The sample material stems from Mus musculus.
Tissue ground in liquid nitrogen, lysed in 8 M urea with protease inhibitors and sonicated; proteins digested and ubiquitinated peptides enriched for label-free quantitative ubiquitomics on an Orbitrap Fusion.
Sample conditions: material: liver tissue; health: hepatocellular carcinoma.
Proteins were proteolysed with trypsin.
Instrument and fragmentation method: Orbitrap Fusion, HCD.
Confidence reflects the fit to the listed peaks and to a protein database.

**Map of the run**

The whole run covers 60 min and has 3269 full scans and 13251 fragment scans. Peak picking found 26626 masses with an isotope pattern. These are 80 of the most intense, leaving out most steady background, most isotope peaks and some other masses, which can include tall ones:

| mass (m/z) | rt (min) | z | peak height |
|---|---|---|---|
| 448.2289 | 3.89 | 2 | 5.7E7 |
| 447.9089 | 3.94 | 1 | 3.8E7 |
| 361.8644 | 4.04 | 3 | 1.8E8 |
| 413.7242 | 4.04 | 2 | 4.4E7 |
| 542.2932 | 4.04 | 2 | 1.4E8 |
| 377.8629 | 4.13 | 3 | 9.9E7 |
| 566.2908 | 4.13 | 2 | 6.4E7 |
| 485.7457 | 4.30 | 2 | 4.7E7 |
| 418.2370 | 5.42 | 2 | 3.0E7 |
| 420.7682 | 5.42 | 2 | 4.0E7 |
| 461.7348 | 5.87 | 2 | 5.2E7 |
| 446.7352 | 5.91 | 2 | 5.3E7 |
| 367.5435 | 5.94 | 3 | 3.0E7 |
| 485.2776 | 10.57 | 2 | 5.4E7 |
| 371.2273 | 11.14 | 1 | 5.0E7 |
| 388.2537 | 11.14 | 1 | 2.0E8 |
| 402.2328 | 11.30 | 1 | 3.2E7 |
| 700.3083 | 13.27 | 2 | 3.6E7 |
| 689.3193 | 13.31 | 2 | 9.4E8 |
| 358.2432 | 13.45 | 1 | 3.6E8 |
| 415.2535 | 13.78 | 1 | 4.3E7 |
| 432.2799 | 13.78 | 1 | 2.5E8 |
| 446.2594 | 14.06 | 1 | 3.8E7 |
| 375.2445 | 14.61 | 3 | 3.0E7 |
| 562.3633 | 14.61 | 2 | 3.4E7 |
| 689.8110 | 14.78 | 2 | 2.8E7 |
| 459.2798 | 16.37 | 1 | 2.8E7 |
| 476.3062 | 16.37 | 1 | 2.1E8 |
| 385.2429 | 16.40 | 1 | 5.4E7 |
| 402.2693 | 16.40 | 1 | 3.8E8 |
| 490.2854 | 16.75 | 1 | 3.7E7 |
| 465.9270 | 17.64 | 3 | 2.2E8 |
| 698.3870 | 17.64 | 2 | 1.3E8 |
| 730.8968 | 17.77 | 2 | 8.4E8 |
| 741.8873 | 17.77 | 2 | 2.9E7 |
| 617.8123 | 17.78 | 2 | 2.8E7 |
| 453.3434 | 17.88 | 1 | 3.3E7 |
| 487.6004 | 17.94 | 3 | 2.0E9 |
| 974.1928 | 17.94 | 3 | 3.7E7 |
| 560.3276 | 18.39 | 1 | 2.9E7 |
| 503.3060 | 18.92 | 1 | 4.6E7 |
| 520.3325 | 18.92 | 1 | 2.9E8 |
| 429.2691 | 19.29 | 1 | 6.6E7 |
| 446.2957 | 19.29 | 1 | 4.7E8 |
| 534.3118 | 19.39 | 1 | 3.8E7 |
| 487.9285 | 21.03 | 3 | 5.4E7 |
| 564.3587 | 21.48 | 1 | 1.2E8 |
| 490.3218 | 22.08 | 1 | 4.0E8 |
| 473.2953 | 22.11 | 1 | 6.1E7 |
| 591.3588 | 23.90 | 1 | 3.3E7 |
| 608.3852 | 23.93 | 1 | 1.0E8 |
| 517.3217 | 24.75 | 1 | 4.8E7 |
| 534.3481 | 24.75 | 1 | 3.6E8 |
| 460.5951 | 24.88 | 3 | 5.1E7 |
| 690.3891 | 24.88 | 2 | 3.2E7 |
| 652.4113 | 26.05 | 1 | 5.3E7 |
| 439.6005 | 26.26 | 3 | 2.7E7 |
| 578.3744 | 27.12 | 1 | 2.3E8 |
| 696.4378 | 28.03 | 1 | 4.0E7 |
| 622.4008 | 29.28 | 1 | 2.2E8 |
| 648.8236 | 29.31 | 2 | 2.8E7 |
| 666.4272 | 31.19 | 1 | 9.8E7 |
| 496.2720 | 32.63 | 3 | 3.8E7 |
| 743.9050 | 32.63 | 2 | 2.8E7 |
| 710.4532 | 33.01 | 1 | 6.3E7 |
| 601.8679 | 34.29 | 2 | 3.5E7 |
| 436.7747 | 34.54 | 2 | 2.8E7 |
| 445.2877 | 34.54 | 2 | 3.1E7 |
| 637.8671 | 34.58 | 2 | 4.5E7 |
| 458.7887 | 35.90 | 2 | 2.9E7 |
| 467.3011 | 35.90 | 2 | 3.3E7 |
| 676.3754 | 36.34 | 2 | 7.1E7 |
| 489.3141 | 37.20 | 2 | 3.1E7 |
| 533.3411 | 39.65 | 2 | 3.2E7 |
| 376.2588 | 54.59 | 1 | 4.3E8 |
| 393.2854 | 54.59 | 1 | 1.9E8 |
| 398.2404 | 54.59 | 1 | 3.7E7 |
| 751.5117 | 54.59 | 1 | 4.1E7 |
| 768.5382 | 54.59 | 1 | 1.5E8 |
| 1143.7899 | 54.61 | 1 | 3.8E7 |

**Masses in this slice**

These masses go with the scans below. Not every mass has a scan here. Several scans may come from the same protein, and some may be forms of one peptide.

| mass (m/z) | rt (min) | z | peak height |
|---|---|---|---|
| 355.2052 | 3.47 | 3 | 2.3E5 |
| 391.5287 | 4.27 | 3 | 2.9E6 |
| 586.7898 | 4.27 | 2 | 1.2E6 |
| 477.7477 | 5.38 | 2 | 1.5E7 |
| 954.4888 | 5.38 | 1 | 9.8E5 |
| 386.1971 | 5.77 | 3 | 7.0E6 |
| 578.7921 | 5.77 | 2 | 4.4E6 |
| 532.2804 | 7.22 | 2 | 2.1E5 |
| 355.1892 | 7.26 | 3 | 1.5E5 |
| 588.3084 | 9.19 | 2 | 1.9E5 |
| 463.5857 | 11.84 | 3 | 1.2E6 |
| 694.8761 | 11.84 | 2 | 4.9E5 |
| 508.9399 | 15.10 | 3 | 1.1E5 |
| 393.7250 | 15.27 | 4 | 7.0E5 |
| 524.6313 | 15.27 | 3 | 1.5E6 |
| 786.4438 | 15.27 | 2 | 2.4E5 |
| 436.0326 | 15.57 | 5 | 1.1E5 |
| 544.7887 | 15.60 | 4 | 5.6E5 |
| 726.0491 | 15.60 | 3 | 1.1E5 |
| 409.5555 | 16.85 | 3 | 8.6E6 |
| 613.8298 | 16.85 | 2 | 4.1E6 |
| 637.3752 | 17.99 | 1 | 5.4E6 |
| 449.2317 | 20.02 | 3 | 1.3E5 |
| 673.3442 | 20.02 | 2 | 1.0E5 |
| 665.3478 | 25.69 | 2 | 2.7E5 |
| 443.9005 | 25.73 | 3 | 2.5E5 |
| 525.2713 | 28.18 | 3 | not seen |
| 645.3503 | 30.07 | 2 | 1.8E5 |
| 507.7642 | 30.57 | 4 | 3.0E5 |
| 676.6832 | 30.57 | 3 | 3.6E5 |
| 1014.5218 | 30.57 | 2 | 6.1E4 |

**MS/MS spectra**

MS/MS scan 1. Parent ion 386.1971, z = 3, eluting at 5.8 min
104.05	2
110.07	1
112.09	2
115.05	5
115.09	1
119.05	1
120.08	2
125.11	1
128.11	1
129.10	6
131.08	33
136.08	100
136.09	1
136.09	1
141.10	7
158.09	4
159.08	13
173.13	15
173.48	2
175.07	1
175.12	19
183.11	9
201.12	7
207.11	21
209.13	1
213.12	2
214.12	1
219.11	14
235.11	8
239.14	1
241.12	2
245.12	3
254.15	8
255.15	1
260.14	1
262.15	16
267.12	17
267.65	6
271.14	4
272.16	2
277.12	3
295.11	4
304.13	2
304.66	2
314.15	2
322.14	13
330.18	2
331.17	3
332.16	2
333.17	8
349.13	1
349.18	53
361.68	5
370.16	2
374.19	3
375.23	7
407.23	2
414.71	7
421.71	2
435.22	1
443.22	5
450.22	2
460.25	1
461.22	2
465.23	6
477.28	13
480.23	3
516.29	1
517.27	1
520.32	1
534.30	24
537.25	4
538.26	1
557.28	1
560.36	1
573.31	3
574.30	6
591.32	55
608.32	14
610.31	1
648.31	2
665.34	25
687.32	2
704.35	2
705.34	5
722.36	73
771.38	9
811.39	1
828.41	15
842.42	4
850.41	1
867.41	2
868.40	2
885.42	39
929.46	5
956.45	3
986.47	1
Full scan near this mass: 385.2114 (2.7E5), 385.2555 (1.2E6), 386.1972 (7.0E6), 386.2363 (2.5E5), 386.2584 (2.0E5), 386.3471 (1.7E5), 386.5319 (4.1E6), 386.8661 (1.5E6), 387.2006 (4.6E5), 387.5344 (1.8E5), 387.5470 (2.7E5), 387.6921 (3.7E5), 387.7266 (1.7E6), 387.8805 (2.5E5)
Match: ISAYMK(+114.04)SSR
Reliability: very high
Labelled peaks: 104.05: Imm-M, 112.09: Imm-R-NH3, 131.08: internal SA-CO, 136.08: Imm-Y, 158.09: y1-NH3, 159.08: internal SA, 173.13: a2, 175.07: internal SS, 175.12: y1, 183.11: b2-H2O, 201.12: b2, 207.11: internal AY-CO, 235.11: internal AY, 245.12: y2-NH3, 254.15: b3-H2O, 262.15: y2, 267.12: internal YM-CO, 272.16: b3, 295.11: internal YM, 304.13: internal SAY-H2O, 322.14: internal SAY, 330.18: internal K(+114.04)S, 331.17: y3-H2O, 332.16: y3-NH3, 349.18: y3, 361.68: y5^2, 374.19: internal MK(+114.04), 407.23: a4, 435.22: b4, 443.22: y6^2, 461.22: internal MK(+114.04)S, 537.25: internal YMK(+114.04), 573.31: y4-H2O, 574.30: y4-NH3, 591.32: y4, 704.35: y5-H2O, 705.34: y5-NH3, 722.36: y5, 867.41: y6-H2O, 868.40: y6-NH3, 885.42: y6

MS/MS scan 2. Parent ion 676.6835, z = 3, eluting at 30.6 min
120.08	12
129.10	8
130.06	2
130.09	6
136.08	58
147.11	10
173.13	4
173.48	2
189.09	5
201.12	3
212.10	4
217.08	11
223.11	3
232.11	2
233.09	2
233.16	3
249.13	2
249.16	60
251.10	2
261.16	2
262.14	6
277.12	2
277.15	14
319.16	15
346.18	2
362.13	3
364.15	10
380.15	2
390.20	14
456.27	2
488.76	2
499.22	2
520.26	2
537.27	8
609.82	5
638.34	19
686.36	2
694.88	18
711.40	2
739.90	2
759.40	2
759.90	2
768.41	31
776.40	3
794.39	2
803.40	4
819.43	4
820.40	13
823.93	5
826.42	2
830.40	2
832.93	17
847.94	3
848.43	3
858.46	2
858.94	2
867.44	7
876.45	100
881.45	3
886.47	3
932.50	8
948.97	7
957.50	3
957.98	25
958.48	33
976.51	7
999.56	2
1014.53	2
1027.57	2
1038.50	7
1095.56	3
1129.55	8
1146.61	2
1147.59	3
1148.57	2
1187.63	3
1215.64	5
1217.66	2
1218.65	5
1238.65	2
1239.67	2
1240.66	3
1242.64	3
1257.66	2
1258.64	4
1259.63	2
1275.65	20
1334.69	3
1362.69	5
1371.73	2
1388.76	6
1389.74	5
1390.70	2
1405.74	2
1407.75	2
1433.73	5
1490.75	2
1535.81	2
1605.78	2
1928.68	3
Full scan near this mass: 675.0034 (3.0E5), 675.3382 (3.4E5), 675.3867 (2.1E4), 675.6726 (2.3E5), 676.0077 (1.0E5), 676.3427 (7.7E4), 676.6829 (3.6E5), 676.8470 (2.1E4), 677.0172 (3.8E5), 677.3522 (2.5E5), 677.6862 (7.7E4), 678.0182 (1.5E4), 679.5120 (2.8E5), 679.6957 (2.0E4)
Match: LYSEFLGK(+114.04)RPWFAGDK
Reliability: very high
Labelled peaks: 120.08: Imm-F, 129.10: y1-H2O, 130.09: y1-NH3, 136.08: Imm-Y, 147.11: y1, 189.09: internal SE-CO, 217.08: internal SE, 223.11: internal YS-CO, 233.09: internal YS-H2O, 233.16: internal FL-CO, 249.16: a2, 251.10: internal YS, 261.16: internal FL, 262.14: y2, 277.12: internal EF, 277.15: b2, 319.16: y3, 346.18: b3-H2O, 362.13: internal YSE-H2O, 364.15: internal SEF, 380.15: internal YSE, 390.20: y4, 456.27: internal GK(+114.04)R, 488.76: y8^2, 537.27: y5, 609.82: y9^2, 638.34: y10^2, 686.36: y11-NH3^2, 694.88: y11^2, 759.40: y12-H2O^2, 759.90: y12-NH3^2, 768.41: y12^2, 820.40: y7, 823.93: y13-H2O^2, 832.93: y13^2, 867.44: y14-H2O^2, 876.45: y14^2, 948.97: y15-H2O^2, 957.98: y15^2, 958.48: y15^2+i, 976.51: y8, 1218.65: y9, 1257.66: y10-H2O, 1258.64: y10-NH3, 1275.65: y10, 1371.73: y11-NH3, 1535.81: y12

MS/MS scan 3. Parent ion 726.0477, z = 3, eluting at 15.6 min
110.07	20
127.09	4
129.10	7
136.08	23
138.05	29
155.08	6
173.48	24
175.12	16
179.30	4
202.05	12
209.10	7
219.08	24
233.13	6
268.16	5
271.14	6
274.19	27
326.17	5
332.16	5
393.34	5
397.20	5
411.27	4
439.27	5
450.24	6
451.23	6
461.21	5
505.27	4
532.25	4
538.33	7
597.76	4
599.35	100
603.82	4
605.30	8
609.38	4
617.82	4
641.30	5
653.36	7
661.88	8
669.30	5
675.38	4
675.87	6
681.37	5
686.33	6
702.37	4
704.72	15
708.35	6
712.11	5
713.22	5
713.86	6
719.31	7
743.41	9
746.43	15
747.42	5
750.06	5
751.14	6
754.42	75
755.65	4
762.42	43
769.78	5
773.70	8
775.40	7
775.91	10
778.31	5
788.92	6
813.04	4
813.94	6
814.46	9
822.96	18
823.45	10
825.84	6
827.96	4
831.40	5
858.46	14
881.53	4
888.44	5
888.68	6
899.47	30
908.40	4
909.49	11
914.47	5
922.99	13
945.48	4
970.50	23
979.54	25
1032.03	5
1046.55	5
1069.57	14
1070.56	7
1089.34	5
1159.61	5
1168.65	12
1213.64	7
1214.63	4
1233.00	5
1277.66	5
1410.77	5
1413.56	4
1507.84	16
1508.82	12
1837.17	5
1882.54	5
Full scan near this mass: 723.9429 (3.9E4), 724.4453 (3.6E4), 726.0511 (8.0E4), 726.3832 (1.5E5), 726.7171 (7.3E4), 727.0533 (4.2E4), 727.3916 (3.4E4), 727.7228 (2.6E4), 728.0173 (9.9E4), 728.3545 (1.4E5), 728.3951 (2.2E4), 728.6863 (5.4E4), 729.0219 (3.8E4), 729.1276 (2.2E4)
Match: AM(+15.99)LEAHPK(+114.04)VVAHYPVEVR
Reliability: very high
Labelled peaks: 110.07: Imm-H, 136.08: Imm-Y, 155.08: b2-CH4SO, 175.12: y1, 209.10: internal AH, 219.08: b2, 268.16: b3-CH4SO, 274.19: y2, 326.17: internal PVE, 332.16: b3, 439.27: internal PK(+114.04)V, 450.24: y7^2, 451.23: internal LEAH, 461.21: b4, 532.25: b5, 538.33: internal PK(+114.04)VV, 599.35: y5, 603.82: b10^2, 605.30: b6-CH4SO, 653.36: y16^3, 669.30: b6, 702.37: y17^3, 704.72: p-CH4SO^3, 754.42: y12^2, 762.42: y6, 813.94: y13-H2O^2, 822.96: y13^2, 858.46: y14^2, 899.47: y7, 914.47: y15-NH3^2, 922.99: y15^2, 970.50: y8, 979.54: y16^2, 1069.57: y9, 1168.65: y10, 1277.66: b11, 1410.77: y11, 1507.84: y12

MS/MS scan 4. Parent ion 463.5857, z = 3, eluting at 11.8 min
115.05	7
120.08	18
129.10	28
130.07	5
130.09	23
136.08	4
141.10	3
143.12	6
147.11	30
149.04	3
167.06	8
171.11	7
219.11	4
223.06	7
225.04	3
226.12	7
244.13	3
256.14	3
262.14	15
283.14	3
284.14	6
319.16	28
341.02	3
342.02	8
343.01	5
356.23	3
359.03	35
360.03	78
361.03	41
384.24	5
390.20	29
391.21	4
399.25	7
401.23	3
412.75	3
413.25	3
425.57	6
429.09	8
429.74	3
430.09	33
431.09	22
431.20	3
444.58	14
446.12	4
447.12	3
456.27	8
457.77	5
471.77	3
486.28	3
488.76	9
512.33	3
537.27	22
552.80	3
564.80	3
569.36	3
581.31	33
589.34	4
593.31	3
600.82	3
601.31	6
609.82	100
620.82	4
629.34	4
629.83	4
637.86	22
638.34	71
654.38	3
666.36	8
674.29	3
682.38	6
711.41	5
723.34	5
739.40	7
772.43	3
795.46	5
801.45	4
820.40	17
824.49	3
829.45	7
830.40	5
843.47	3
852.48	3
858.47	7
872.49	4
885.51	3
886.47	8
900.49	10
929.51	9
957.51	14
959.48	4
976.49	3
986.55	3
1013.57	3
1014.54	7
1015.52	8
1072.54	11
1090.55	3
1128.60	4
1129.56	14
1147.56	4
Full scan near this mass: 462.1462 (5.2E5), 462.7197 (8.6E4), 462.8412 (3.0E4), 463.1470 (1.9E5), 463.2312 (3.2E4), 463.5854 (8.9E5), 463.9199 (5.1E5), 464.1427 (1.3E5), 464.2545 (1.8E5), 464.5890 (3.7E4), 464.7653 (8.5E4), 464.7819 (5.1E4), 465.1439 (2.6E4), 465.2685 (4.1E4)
Relative to scan 2, the neutral mass is about 639.29 Da lighter. Shared peaks include scan 2's y3, y4, y5, y7, y8, y8^2, y9^2 and y10^2.
Match: LGK(+114.04)RPWFAGDK
Reliability: very high
Labelled peaks: 120.08: Imm-F, 129.10: y1-H2O, 130.09: y1-NH3, 143.12: a2, 147.11: y1, 171.11: b2, 244.13: y2-H2O, 262.14: y2, 319.16: y3, 390.20: y4, 413.25: b3, 456.27: internal GK(+114.04)R, 488.76: y8^2, 537.27: y5, 569.36: b4, 600.82: y9-H2O^2, 601.31: y9-NH3^2, 609.82: y9^2, 638.34: y10^2, 682.38: internal K(+114.04)RPW, 723.34: y6, 820.40: y7, 824.49: a6, 852.48: b6, 959.48: y8-NH3, 976.49: y8

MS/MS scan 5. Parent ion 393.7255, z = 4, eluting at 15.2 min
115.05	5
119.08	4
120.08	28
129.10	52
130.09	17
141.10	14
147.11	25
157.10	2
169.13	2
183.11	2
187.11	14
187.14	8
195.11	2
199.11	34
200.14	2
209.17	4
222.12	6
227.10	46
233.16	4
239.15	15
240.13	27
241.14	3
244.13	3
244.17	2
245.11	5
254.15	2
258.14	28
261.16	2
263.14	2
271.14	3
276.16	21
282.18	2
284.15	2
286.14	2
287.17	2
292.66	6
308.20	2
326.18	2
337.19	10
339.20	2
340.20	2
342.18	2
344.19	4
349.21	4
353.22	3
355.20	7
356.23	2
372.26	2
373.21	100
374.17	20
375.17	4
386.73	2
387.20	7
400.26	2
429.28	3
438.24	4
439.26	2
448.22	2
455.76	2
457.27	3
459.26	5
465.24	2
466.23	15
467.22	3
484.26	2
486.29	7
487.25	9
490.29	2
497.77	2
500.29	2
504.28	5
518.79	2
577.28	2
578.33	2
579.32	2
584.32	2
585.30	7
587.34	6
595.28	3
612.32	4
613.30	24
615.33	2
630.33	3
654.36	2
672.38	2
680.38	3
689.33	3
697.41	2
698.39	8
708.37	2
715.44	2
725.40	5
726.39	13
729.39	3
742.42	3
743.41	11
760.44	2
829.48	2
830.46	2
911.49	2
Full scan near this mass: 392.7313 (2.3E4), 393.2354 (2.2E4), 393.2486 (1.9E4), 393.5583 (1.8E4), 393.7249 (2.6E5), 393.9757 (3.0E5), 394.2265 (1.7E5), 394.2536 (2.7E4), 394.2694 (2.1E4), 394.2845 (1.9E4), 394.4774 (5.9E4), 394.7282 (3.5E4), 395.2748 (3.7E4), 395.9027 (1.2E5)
Match: QKPEFLK(+114.04)TIPEK
Reliability: very high
Labelled peaks: 120.08: b2-H2O^2, 129.10: y1-H2O, 130.09: y1-NH3, 147.11: y1, 187.11: y3^2, 199.11: internal PE-CO, 227.10: internal PE, 233.16: internal FL-CO, 239.15: b2-H2O, 240.13: b2-NH3, 258.14: y2-H2O, 261.16: internal FL, 276.16: y2, 326.18: internal K(+114.04)T-H2O, 337.19: b3-NH3, 344.19: internal K(+114.04)T, 355.20: y3-H2O, 356.23: internal LK(+114.04), 373.21: y3, 374.17: internal PEF, 465.24: b4-H2O, 466.23: b4-NH3, 486.29: y4, 487.25: internal PEFL, 587.34: y5, 612.32: b5-H2O, 613.30: b5-NH3, 630.33: b5, 725.40: b6-H2O, 726.39: b6-NH3, 729.39: internal PEFLK(+114.04), 743.41: b6, 829.48: y6

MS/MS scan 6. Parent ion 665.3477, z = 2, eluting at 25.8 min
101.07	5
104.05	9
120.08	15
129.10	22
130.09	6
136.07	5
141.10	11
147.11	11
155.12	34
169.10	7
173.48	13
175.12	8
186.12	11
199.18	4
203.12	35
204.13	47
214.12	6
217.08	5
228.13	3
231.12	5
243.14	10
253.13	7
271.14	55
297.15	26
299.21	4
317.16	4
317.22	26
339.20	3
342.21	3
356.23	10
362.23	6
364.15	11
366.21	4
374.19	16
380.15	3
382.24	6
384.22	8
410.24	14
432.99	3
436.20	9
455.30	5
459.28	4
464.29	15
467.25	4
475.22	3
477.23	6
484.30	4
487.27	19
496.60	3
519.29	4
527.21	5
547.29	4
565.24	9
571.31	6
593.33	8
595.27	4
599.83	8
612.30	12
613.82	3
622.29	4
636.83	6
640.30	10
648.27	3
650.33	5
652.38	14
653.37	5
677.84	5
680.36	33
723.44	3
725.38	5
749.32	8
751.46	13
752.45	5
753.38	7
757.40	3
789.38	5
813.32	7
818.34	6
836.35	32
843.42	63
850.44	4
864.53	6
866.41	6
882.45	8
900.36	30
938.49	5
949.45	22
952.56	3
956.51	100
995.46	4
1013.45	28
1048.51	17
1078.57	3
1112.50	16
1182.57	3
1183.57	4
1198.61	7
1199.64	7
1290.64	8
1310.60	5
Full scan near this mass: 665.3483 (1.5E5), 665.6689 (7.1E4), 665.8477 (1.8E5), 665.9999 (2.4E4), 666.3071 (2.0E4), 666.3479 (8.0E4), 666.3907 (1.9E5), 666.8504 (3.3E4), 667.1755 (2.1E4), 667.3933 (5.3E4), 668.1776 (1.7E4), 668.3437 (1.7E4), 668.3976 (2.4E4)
Match: MK(+114.04)LYSEFLGK
Reliability: very high
Labelled peaks: 104.05: Imm-M, 120.08: Imm-F, 129.10: y1-H2O, 130.09: y1-NH3, 136.07: Imm-Y, 147.11: y1, 186.12: y2-H2O, 204.13: y2, 299.21: y3-H2O, 317.22: y3, 364.15: internal SEF, 374.19: b2, 380.15: internal YSE, 459.28: a3, 464.29: y4, 477.23: internal SEFL, 487.27: b3, 519.29: internal K(+114.04)LY, 527.21: internal YSEF, 593.33: y5, 599.83: y9^2, 650.33: b4, 680.36: y6, 843.42: y7, 866.41: b6, 938.49: y8-H2O, 956.51: y8, 995.46: b7-H2O

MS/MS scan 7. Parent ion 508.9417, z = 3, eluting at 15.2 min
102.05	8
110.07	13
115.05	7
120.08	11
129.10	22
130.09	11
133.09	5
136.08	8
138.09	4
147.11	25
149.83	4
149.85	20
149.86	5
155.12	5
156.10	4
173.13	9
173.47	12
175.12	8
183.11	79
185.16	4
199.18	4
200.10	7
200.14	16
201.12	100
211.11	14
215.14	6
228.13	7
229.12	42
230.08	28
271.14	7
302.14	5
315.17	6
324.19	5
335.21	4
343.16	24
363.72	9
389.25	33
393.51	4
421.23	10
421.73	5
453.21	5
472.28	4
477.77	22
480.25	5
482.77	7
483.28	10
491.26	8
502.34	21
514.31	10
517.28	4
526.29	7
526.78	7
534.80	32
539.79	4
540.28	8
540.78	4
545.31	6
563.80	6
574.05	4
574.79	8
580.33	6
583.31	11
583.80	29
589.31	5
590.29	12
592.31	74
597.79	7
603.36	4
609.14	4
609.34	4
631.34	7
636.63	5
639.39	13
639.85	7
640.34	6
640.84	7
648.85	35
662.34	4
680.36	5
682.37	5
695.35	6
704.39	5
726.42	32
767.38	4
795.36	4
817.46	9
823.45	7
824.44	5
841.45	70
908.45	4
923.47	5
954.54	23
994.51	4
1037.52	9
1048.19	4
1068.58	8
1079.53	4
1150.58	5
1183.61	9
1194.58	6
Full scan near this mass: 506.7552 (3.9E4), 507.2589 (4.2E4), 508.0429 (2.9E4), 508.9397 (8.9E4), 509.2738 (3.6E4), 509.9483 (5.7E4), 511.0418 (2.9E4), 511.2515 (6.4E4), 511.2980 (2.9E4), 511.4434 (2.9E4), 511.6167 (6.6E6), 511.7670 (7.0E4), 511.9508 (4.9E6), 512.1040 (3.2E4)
Match: EVLDNLDSHLK(+114.04)K
Reliability: high
Labelled peaks: 102.05: a1, 110.07: Imm-H, 129.10: y1-H2O, 130.09: y1-NH3, 147.11: y1, 200.14: internal NL-CO, 201.12: a2, 211.11: b2-H2O, 228.13: internal NL, 229.12: b2, 230.08: internal DN, 324.19: b3-H2O, 343.16: internal LDN, 363.72: y5^2, 389.25: y2, 421.23: y6^2, 453.21: internal LDSH, 477.77: y7^2, 502.34: y3, 534.80: y8^2, 583.31: y9-H2O^2, 583.80: y9-NH3^2, 592.31: y9^2, 639.39: y4, 639.85: y10-H2O^2, 640.34: y10-NH3^2, 640.84: y10-NH3^2+i, 648.85: y10^2, 726.42: y5, 823.45: y6-H2O, 841.45: y6, 954.54: y7, 1068.58: y8, 1183.61: y9

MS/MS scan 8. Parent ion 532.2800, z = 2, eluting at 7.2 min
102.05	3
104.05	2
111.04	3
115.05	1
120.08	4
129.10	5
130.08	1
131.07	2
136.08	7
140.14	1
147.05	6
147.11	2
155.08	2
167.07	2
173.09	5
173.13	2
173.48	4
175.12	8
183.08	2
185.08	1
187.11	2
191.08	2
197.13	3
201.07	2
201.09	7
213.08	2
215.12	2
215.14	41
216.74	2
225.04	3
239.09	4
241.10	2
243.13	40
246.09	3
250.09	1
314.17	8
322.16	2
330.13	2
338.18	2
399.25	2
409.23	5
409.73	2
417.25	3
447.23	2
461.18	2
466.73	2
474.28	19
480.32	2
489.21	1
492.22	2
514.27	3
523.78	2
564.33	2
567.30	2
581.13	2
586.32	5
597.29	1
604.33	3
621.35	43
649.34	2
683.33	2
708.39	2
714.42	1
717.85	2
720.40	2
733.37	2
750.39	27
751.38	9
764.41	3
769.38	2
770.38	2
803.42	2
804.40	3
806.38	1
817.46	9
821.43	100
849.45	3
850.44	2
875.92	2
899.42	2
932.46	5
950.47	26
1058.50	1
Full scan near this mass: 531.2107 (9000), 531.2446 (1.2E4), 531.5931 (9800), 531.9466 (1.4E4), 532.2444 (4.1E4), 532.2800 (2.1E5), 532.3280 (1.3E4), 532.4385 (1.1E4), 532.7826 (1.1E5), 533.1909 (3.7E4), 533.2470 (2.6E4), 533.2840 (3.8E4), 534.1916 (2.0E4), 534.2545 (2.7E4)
Match: LEAEFGK(+114.04)R
Reliability: very high
Labelled peaks: 102.05: Imm-E, 120.08: Imm-F, 173.09: internal EA-CO, 175.12: y1, 183.08: internal EA-H2O, 201.09: internal EA, 215.14: a2, 243.13: b2, 314.17: b3, 330.13: internal EAE, 399.25: y2-H2O, 417.25: y2, 447.23: internal FGK(+114.04), 466.73: y7-H2O^2, 474.28: y3, 621.35: y4, 750.39: y5, 803.42: y6-H2O, 804.40: y6-NH3, 821.43: y6, 932.46: y7-H2O, 950.47: y7

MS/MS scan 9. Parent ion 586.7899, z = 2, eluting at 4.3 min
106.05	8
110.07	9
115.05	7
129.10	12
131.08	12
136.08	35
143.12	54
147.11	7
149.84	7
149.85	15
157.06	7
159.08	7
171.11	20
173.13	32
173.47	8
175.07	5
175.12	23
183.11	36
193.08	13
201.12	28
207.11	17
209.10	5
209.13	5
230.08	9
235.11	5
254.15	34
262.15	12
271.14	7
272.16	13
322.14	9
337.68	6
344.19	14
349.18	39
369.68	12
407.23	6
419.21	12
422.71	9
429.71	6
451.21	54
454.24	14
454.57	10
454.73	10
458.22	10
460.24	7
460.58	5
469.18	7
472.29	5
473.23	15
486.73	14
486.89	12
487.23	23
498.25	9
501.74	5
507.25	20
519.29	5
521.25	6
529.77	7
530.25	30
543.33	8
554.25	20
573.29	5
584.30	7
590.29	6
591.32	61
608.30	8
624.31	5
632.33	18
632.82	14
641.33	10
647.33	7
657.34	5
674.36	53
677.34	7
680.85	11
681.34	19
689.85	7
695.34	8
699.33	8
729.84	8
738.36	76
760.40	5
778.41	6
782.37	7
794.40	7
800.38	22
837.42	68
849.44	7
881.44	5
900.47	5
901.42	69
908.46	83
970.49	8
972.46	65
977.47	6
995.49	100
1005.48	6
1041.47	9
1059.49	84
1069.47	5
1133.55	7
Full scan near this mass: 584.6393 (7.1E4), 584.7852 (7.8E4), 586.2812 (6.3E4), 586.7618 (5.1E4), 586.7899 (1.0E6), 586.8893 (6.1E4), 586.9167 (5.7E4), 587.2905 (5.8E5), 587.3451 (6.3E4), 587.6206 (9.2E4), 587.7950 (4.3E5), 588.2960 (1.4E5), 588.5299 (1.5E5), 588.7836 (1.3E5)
Compared with scan 1, this peptide measures about 16.00 Da heavier. Recurring here: scan 1's b2, b3, y1, y2, y3 and y4. Moved by the same mass, divided by the ion's charge: that scan's y5 to 738.36, y5^2 to 369.68, y6 to 901.42, y6^2 to 451.21.
Match: ISAYM(+15.99)K(+114.04)SSR
Reliability: very high
Labelled peaks: 131.08: internal SA-CO, 136.08: Imm-Y, 157.06: internal SS-H2O, 159.08: internal SA, 173.13: a2, 175.07: internal SS, 175.12: y1, 183.11: b2-H2O, 201.12: b2, 207.11: internal AY-CO, 235.11: internal AY, 254.15: b3-H2O, 262.15: y2, 272.16: b3, 322.14: internal SAY, 337.68: y5-CH4SO^2, 349.18: y3, 369.68: y5^2, 419.21: y6-CH4SO^2, 451.21: y6^2, 454.73: y7-CH4SO^2, 469.18: internal SAYM(+15.99), 486.73: y7^2, 530.25: y8^2, 591.32: y4, 674.36: y5-CH4SO, 738.36: y5, 760.40: b6-CH4SO, 837.42: y6-CH4SO, 901.42: y6, 908.46: y7-CH4SO, 972.46: y7, 995.49: y8-CH4SO, 1041.47: y8-H2O, 1059.49: y8

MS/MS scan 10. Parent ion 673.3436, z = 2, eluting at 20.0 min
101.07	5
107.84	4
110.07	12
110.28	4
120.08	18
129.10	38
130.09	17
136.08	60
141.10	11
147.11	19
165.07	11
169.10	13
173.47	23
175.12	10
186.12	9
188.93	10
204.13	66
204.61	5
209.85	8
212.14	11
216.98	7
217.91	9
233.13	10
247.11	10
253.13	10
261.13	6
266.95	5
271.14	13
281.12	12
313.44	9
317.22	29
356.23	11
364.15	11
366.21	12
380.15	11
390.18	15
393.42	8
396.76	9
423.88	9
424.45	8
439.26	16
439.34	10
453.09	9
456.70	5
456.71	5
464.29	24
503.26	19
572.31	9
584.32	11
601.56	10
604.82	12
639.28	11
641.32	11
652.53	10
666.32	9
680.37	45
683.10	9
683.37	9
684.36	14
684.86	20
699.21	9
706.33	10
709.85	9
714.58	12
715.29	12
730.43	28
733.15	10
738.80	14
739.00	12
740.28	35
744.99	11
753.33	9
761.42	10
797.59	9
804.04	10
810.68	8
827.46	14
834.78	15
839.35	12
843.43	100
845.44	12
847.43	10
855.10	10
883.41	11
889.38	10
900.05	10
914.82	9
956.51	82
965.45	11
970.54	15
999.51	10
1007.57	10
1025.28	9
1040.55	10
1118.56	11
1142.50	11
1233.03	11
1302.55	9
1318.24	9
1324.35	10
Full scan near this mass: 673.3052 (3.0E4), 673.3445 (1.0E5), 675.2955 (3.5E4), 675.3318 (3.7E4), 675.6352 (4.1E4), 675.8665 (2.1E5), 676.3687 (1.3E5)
Against scan 6, the neutral mass is about 15.99 Da heavier. Recurring here: that scan's y1, y2, y3, y4, y6, y7 and y8. Moved by the same mass: scan 6's b2 to 390.18, b3 to 503.26, b4 to 666.32.
Match: M(+15.99)K(+114.04)LYSEFLGK
Reliability: very high
Labelled peaks: 120.08: Imm-F, 129.10: y1-H2O, 130.09: y1-NH3, 136.08: Imm-Y, 147.11: y1, 186.12: y2-H2O, 204.13: y2, 317.22: y3, 364.15: internal SEF, 380.15: internal YSE, 390.18: b2, 439.26: b3-CH4SO, 464.29: y4, 503.26: b3, 666.32: b4, 680.37: y6, 843.43: y7, 956.51: y8

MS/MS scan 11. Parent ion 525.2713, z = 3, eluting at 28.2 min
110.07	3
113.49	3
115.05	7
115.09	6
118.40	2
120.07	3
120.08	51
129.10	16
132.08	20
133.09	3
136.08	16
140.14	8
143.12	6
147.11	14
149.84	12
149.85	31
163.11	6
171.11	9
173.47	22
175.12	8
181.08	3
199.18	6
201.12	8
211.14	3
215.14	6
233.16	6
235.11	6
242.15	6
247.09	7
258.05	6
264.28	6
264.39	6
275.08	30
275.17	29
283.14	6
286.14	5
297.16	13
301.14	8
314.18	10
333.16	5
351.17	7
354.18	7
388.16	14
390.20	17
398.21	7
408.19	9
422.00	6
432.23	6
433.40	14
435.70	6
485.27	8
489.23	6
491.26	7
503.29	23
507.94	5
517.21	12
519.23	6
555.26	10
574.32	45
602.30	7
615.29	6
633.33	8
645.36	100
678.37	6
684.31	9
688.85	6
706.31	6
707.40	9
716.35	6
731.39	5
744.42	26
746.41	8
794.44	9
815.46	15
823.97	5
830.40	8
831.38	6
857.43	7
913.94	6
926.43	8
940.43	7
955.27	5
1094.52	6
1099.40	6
Match: NC(+57.02)LEK(+114.04)AVAALDGAK
Reliability: very high
Labelled peaks: 129.10: y1-H2O, 143.12: internal AV-CO, 147.11: y1, 171.11: internal AV, 201.12: y2-NH3, 242.15: internal AVA, 247.09: a2, 258.05: b2-NH3, 275.08: b2, 275.17: y3, 286.14: internal LDG, 314.18: y7-H2O^2, 388.16: b3, 390.20: y4, 485.27: y5-H2O, 503.29: y5, 517.21: b4, 574.32: y6, 645.36: y7, 744.42: y8, 815.46: y9

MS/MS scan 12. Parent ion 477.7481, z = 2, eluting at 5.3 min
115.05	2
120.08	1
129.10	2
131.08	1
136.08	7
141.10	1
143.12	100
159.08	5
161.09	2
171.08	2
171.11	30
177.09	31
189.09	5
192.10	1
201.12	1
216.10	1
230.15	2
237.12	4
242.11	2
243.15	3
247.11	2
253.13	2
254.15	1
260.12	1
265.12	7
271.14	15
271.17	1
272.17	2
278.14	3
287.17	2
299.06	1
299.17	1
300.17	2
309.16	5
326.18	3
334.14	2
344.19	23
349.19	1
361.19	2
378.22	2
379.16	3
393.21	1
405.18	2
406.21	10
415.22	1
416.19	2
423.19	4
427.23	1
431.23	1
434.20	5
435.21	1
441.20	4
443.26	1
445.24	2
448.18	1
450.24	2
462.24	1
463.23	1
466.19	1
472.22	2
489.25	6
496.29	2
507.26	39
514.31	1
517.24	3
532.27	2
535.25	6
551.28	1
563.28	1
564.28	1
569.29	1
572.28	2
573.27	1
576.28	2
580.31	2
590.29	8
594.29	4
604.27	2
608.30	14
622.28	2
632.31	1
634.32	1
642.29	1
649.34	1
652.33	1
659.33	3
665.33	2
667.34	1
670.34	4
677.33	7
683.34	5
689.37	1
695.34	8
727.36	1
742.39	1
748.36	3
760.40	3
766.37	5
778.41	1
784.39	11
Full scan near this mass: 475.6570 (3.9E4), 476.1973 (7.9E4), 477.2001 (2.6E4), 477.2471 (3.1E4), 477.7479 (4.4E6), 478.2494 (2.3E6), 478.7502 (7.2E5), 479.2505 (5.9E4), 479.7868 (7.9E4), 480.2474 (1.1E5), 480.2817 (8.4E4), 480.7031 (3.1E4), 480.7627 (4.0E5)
Match: AVTK(+114.04)YTSA
Reliability: very high
Labelled peaks: 136.08: Imm-Y, 143.12: a2, 159.08: y2-H2O, 161.09: internal TS-CO, 171.08: internal TS-H2O, 171.11: b2, 177.09: y2, 189.09: internal TS, 201.12: internal VT, 237.12: internal YT-CO, 247.11: internal YT-H2O, 254.15: b3-H2O, 260.12: y3-H2O, 265.12: internal YT, 272.17: b3, 278.14: y3, 326.18: internal TK(+114.04)-H2O, 344.19: internal TK(+114.04), 378.22: internal K(+114.04)Y-CO, 406.21: internal K(+114.04)Y, 423.19: y4-H2O, 441.20: y4, 443.26: internal VTK(+114.04), 489.25: internal TK(+114.04)Y-H2O, 496.29: b4-H2O, 507.26: internal TK(+114.04)Y, 514.31: b4, 594.29: internal K(+114.04)YTS, 608.30: internal TK(+114.04)YT, 665.33: y5-H2O, 683.34: y5, 760.40: b6-H2O, 766.37: y6-H2O, 778.41: b6, 784.39: y6

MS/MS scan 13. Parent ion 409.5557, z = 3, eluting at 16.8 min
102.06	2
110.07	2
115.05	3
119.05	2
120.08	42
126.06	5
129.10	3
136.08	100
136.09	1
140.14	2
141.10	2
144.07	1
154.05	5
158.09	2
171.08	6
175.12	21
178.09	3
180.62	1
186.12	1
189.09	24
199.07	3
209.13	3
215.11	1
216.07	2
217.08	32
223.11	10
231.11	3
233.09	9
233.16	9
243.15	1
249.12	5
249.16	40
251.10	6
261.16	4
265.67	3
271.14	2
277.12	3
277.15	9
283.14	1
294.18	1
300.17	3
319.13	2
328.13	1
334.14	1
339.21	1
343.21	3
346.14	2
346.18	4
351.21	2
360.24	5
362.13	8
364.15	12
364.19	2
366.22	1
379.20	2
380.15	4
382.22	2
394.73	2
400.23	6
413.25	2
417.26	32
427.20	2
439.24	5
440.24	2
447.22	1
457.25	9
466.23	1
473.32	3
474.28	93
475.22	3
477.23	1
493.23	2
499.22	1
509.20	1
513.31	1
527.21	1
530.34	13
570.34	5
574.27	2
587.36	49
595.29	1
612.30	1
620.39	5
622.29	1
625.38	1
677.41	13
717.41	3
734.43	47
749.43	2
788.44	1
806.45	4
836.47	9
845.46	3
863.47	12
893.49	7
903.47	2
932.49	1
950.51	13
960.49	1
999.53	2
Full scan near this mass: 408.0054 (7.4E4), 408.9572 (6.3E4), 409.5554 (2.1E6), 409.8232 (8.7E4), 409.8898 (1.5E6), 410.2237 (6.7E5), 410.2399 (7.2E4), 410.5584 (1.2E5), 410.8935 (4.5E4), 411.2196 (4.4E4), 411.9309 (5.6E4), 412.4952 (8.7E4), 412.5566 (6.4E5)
Against scan 2, the neutral mass is about 801.38 Da lighter. The peaks in common include that scan's b2. Shifted by that mass, divided by the ion's charge: that scan's y8 to 175.12 (y1 here), y9 to 417.26 (y2 here), y9^2 to 209.13 (y2^2 here), y10 to 474.28 (y3 here), y11^2 to 294.18 (y4^2 here).
Match: LYSEFLGK(+114.04)R
Reliability: very high
Labelled peaks: 102.06: Imm-E, 120.08: Imm-F, 136.08: Imm-Y, 158.09: y1-NH3, 175.12: y1, 189.09: internal SE-CO, 199.07: internal SE-H2O, 209.13: y2^2, 217.08: internal SE, 223.11: internal YS-CO, 233.09: internal YS-H2O, 233.16: internal FL-CO, 249.12: internal EF-CO, 249.16: a2, 251.10: internal YS, 261.16: internal FL, 277.12: internal EF, 277.15: b2, 294.18: y4^2, 300.17: internal GK(+114.04), 346.14: internal SEF-H2O, 346.18: b3-H2O, 362.13: internal YSE-H2O, 364.15: internal SEF, 364.19: b3, 380.15: internal YSE, 400.23: y2-NH3, 413.25: internal LGK(+114.04), 417.26: y2, 447.22: internal EFLG, 457.25: y3-NH3, 474.28: y3, 475.22: b4-H2O, 477.23: internal SEFL, 493.23: b4, 527.21: internal YSEF, 570.34: y4-NH3, 587.36: y4, 622.29: b5-H2O, 717.41: y5-NH3, 734.43: y5, 845.46: y6-H2O, 863.47: y6, 932.49: y7-H2O, 950.51: y7

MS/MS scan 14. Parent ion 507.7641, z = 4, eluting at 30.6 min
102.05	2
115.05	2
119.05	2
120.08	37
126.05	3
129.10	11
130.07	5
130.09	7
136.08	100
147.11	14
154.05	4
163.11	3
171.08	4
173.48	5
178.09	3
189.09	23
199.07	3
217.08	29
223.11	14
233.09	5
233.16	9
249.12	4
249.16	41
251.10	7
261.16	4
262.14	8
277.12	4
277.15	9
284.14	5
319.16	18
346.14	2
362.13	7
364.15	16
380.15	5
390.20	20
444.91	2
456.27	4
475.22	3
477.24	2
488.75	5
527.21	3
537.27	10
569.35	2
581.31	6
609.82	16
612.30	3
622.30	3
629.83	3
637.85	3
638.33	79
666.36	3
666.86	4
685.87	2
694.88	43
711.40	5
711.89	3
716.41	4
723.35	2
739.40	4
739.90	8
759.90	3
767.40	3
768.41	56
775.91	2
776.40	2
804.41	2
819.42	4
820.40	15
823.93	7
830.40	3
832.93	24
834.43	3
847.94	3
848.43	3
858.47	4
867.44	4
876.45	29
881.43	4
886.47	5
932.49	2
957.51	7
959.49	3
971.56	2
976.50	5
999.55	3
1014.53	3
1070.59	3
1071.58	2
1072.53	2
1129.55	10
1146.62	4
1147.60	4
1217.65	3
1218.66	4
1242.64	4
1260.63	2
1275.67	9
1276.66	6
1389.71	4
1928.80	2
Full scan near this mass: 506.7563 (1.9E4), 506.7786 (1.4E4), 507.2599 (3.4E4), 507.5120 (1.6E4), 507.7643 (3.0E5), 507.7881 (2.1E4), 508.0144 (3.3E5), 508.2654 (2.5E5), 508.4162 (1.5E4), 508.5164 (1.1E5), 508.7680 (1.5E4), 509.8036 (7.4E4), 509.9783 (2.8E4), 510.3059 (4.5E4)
Same neutral mass as scan 2, in a different charge state and at about the same time. Recurring here: that scan's y8^2, y9^2, y10, y10^2, y11^2, y12^2, y13^2 and y14^2.
Match: LYSEFLGK(+114.04)RPWFAGDK
Reliability: very high
Labelled peaks: 102.05: Imm-E, 120.08: Imm-F, 129.10: y1-H2O, 130.09: y1-NH3, 136.08: Imm-Y, 147.11: y1, 189.09: internal SE-CO, 199.07: internal SE-H2O, 217.08: internal SE, 223.11: internal YS-CO, 233.09: internal YS-H2O, 233.16: internal FL-CO, 249.12: internal EF-CO, 249.16: a2, 251.10: internal YS, 261.16: internal FL, 262.14: y2, 277.12: internal EF, 277.15: b2, 284.14: internal PW, 319.16: y3, 346.14: internal SEF-H2O, 362.13: internal YSE-H2O, 364.15: internal SEF, 380.15: internal YSE, 390.20: y4, 456.27: internal GK(+114.04)R, 475.22: b4-H2O, 477.24: internal SEFL, 488.75: y8^2, 527.21: internal YSEF, 537.27: y5, 609.82: y9^2, 638.33: y10^2, 685.87: y11-H2O^2, 694.88: y11^2, 723.35: y6, 759.90: y12-NH3^2, 768.41: y12^2, 820.40: y7, 823.93: y13-H2O^2, 832.93: y13^2, 867.44: y14-H2O^2, 876.45: y14^2, 976.50: y8, 1014.53: p^2, 1275.67: y10

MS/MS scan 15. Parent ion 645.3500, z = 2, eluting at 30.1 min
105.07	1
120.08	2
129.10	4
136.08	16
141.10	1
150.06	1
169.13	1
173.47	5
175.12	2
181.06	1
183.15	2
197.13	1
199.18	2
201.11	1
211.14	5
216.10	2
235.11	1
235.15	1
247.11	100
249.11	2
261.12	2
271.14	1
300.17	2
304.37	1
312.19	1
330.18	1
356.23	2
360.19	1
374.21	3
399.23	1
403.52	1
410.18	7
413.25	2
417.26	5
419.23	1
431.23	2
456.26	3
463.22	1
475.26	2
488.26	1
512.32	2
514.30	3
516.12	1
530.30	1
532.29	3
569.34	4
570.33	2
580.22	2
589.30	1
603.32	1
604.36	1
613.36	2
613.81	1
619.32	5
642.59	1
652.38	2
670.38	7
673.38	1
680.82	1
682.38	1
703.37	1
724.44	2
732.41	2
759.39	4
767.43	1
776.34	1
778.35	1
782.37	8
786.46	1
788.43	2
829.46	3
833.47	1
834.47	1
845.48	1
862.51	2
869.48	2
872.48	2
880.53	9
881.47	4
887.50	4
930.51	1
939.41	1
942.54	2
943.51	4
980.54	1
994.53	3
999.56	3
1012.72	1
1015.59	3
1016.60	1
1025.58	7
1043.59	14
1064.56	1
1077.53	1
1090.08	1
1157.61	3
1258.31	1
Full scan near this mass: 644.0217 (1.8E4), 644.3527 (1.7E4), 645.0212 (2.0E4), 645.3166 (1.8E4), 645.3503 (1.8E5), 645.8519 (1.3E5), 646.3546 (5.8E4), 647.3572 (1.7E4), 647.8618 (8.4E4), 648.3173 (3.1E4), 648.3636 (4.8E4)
Match: GVGK(+114.04)LTPLYPM
Reliability: very high
Labelled peaks: 129.10: a2, 136.08: Imm-Y, 150.06: y1, 183.15: internal PL-CO, 211.14: internal PL, 247.11: y2, 261.12: internal YP, 300.17: internal GK(+114.04), 312.19: internal LTP, 356.23: internal K(+114.04)L, 374.21: internal PLY, 399.23: internal VGK(+114.04), 410.18: y3, 413.25: internal GK(+114.04)L, 456.26: b4, 475.26: internal TPLY, 514.30: internal GK(+114.04)LT, 569.34: b5, 652.38: b6-H2O, 670.38: b6, 767.43: b7, 862.51: b8-H2O, 880.53: b8, 1015.59: a9, 1025.58: b9-H2O, 1043.59: b9

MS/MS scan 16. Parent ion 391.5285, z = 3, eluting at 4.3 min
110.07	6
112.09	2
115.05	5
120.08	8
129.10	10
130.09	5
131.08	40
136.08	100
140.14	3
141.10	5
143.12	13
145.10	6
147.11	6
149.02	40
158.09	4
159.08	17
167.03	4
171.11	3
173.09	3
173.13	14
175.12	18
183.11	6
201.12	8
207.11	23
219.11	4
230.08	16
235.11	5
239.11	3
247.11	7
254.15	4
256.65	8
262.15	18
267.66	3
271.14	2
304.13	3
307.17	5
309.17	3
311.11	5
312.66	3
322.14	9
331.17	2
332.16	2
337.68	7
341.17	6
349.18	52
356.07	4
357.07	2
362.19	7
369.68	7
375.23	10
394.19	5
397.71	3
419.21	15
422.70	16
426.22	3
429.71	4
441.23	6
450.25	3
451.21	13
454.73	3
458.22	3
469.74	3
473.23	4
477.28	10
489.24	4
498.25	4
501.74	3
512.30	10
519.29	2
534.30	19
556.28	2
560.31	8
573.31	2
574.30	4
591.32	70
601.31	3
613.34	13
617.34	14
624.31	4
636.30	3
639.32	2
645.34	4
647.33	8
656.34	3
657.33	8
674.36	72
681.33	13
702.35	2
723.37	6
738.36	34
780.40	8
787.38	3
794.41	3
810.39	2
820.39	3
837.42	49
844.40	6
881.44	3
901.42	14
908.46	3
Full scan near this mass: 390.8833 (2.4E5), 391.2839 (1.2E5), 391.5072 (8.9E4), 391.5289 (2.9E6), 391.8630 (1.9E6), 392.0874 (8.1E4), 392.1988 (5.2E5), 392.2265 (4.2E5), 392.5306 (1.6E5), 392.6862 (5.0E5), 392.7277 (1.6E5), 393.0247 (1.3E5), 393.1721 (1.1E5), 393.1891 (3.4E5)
Same neutral mass as scan 9, at another charge and at about the same time. Shared peaks include scan 9's y1, y2, y3, y4, y5, y5^2, y6 and y6^2.
Match: ISAYM(+15.99)K(+114.04)SSR
Reliability: very high
Labelled peaks: 112.09: Imm-R-NH3, 136.08: Imm-Y, 158.09: y1-NH3, 173.13: a2, 175.12: y1, 183.11: b2-H2O, 201.12: b2, 254.15: b3-H2O, 262.15: y2, 304.13: internal SAY-H2O, 322.14: internal SAY, 331.17: y3-H2O, 337.68: y5-CH4SO^2, 349.18: y3, 369.68: y5^2, 419.21: y6-CH4SO^2, 451.21: y6^2, 573.31: y4-H2O, 574.30: y4-NH3, 591.32: y4, 674.36: y5-CH4SO, 738.36: y5, 837.42: y6-CH4SO, 901.42: y6, 908.46: y7-CH4SO

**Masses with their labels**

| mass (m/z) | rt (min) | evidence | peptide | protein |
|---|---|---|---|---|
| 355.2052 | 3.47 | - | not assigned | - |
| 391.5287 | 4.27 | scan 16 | ISAYM(+15.99)K(+114.04)SSR | Gstm1 (or a close relative) |
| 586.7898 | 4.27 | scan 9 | ISAYM(+15.99)K(+114.04)SSR | Gstm1 (or a close relative) |
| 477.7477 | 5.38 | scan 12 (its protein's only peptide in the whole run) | AVTK(+114.04)YTSA | H2bc12 (or a close relative) (rests on one peptide) |
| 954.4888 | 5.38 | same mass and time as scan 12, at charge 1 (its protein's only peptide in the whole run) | AVTK(+114.04)YTSA | H2bc12 (or a close relative) (rests on one peptide) |
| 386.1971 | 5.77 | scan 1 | ISAYMK(+114.04)SSR | Gstm1 (or a close relative) |
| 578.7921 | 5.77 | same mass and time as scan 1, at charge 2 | ISAYMK(+114.04)SSR | Gstm1 (or a close relative) |
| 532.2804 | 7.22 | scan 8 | LEAEFGK(+114.04)R | Scly |
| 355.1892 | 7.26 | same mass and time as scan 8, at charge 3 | LEAEFGK(+114.04)R | Scly |
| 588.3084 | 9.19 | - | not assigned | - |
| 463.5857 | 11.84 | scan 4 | LGK(+114.04)RPWFAGDK | Gstm1 (or a close relative) |
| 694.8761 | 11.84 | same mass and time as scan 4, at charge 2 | LGK(+114.04)RPWFAGDK | Gstm1 (or a close relative) |
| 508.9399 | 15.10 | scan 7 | EVLDNLDSHLK(+114.04)K | Gulo |
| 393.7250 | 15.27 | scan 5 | QKPEFLK(+114.04)TIPEK | Gstm1 |
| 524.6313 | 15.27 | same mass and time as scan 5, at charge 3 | QKPEFLK(+114.04)TIPEK | Gstm1 |
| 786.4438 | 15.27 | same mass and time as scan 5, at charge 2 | QKPEFLK(+114.04)TIPEK | Gstm1 |
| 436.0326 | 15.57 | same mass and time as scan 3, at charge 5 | AM(+15.99)LEAHPK(+114.04)VVAHYPVEVR | Gulo |
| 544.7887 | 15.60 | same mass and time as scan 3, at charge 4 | AM(+15.99)LEAHPK(+114.04)VVAHYPVEVR | Gulo |
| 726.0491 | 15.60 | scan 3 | AM(+15.99)LEAHPK(+114.04)VVAHYPVEVR | Gulo |
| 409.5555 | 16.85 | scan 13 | LYSEFLGK(+114.04)R | Gstm1 (or a close relative) |
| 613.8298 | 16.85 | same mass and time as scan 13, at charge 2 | LYSEFLGK(+114.04)R | Gstm1 (or a close relative) |
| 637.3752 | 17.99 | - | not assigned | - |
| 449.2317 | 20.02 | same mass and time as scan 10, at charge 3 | M(+15.99)K(+114.04)LYSEFLGK | Gstm1 (or a close relative) |
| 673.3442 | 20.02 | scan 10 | M(+15.99)K(+114.04)LYSEFLGK | Gstm1 (or a close relative) |
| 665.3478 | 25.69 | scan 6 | MK(+114.04)LYSEFLGK | Gstm1 (or a close relative) |
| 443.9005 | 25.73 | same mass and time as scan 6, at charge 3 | MK(+114.04)LYSEFLGK | Gstm1 (or a close relative) |
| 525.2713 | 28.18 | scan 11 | NC(+57.02)LEK(+114.04)AVAALDGAK | Cth |
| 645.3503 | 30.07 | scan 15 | GVGK(+114.04)LTPLYPM | Scly |
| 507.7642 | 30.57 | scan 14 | LYSEFLGK(+114.04)RPWFAGDK | Gstm1 (or a close relative) |
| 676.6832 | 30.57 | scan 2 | LYSEFLGK(+114.04)RPWFAGDK | Gstm1 (or a close relative) |
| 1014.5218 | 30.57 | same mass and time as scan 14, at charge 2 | LYSEFLGK(+114.04)RPWFAGDK | Gstm1 (or a close relative) |

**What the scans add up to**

- Scans 1, 2, 4, 5, 6, 9, 10, 13, 14 and 16: 6 peptides of Glutathione S-transferase Mu 1 (Gstm1, P10649). These scans cover residues 123-152 and 194-202 of its 218 residues. 5 of the peptides could also come from a close relative.
- Scans 3 and 7: 2 peptides of L-gulonolactone oxidase (Gulo, P58710). These scans cover residues 201-212 and 325-342 of its 440 residues.
- Scans 8 and 15: 2 peptides of Selenocysteine lyase (Scly, Q9JLI6). These scans cover residues 260-270 and 322-329 of its 432 residues.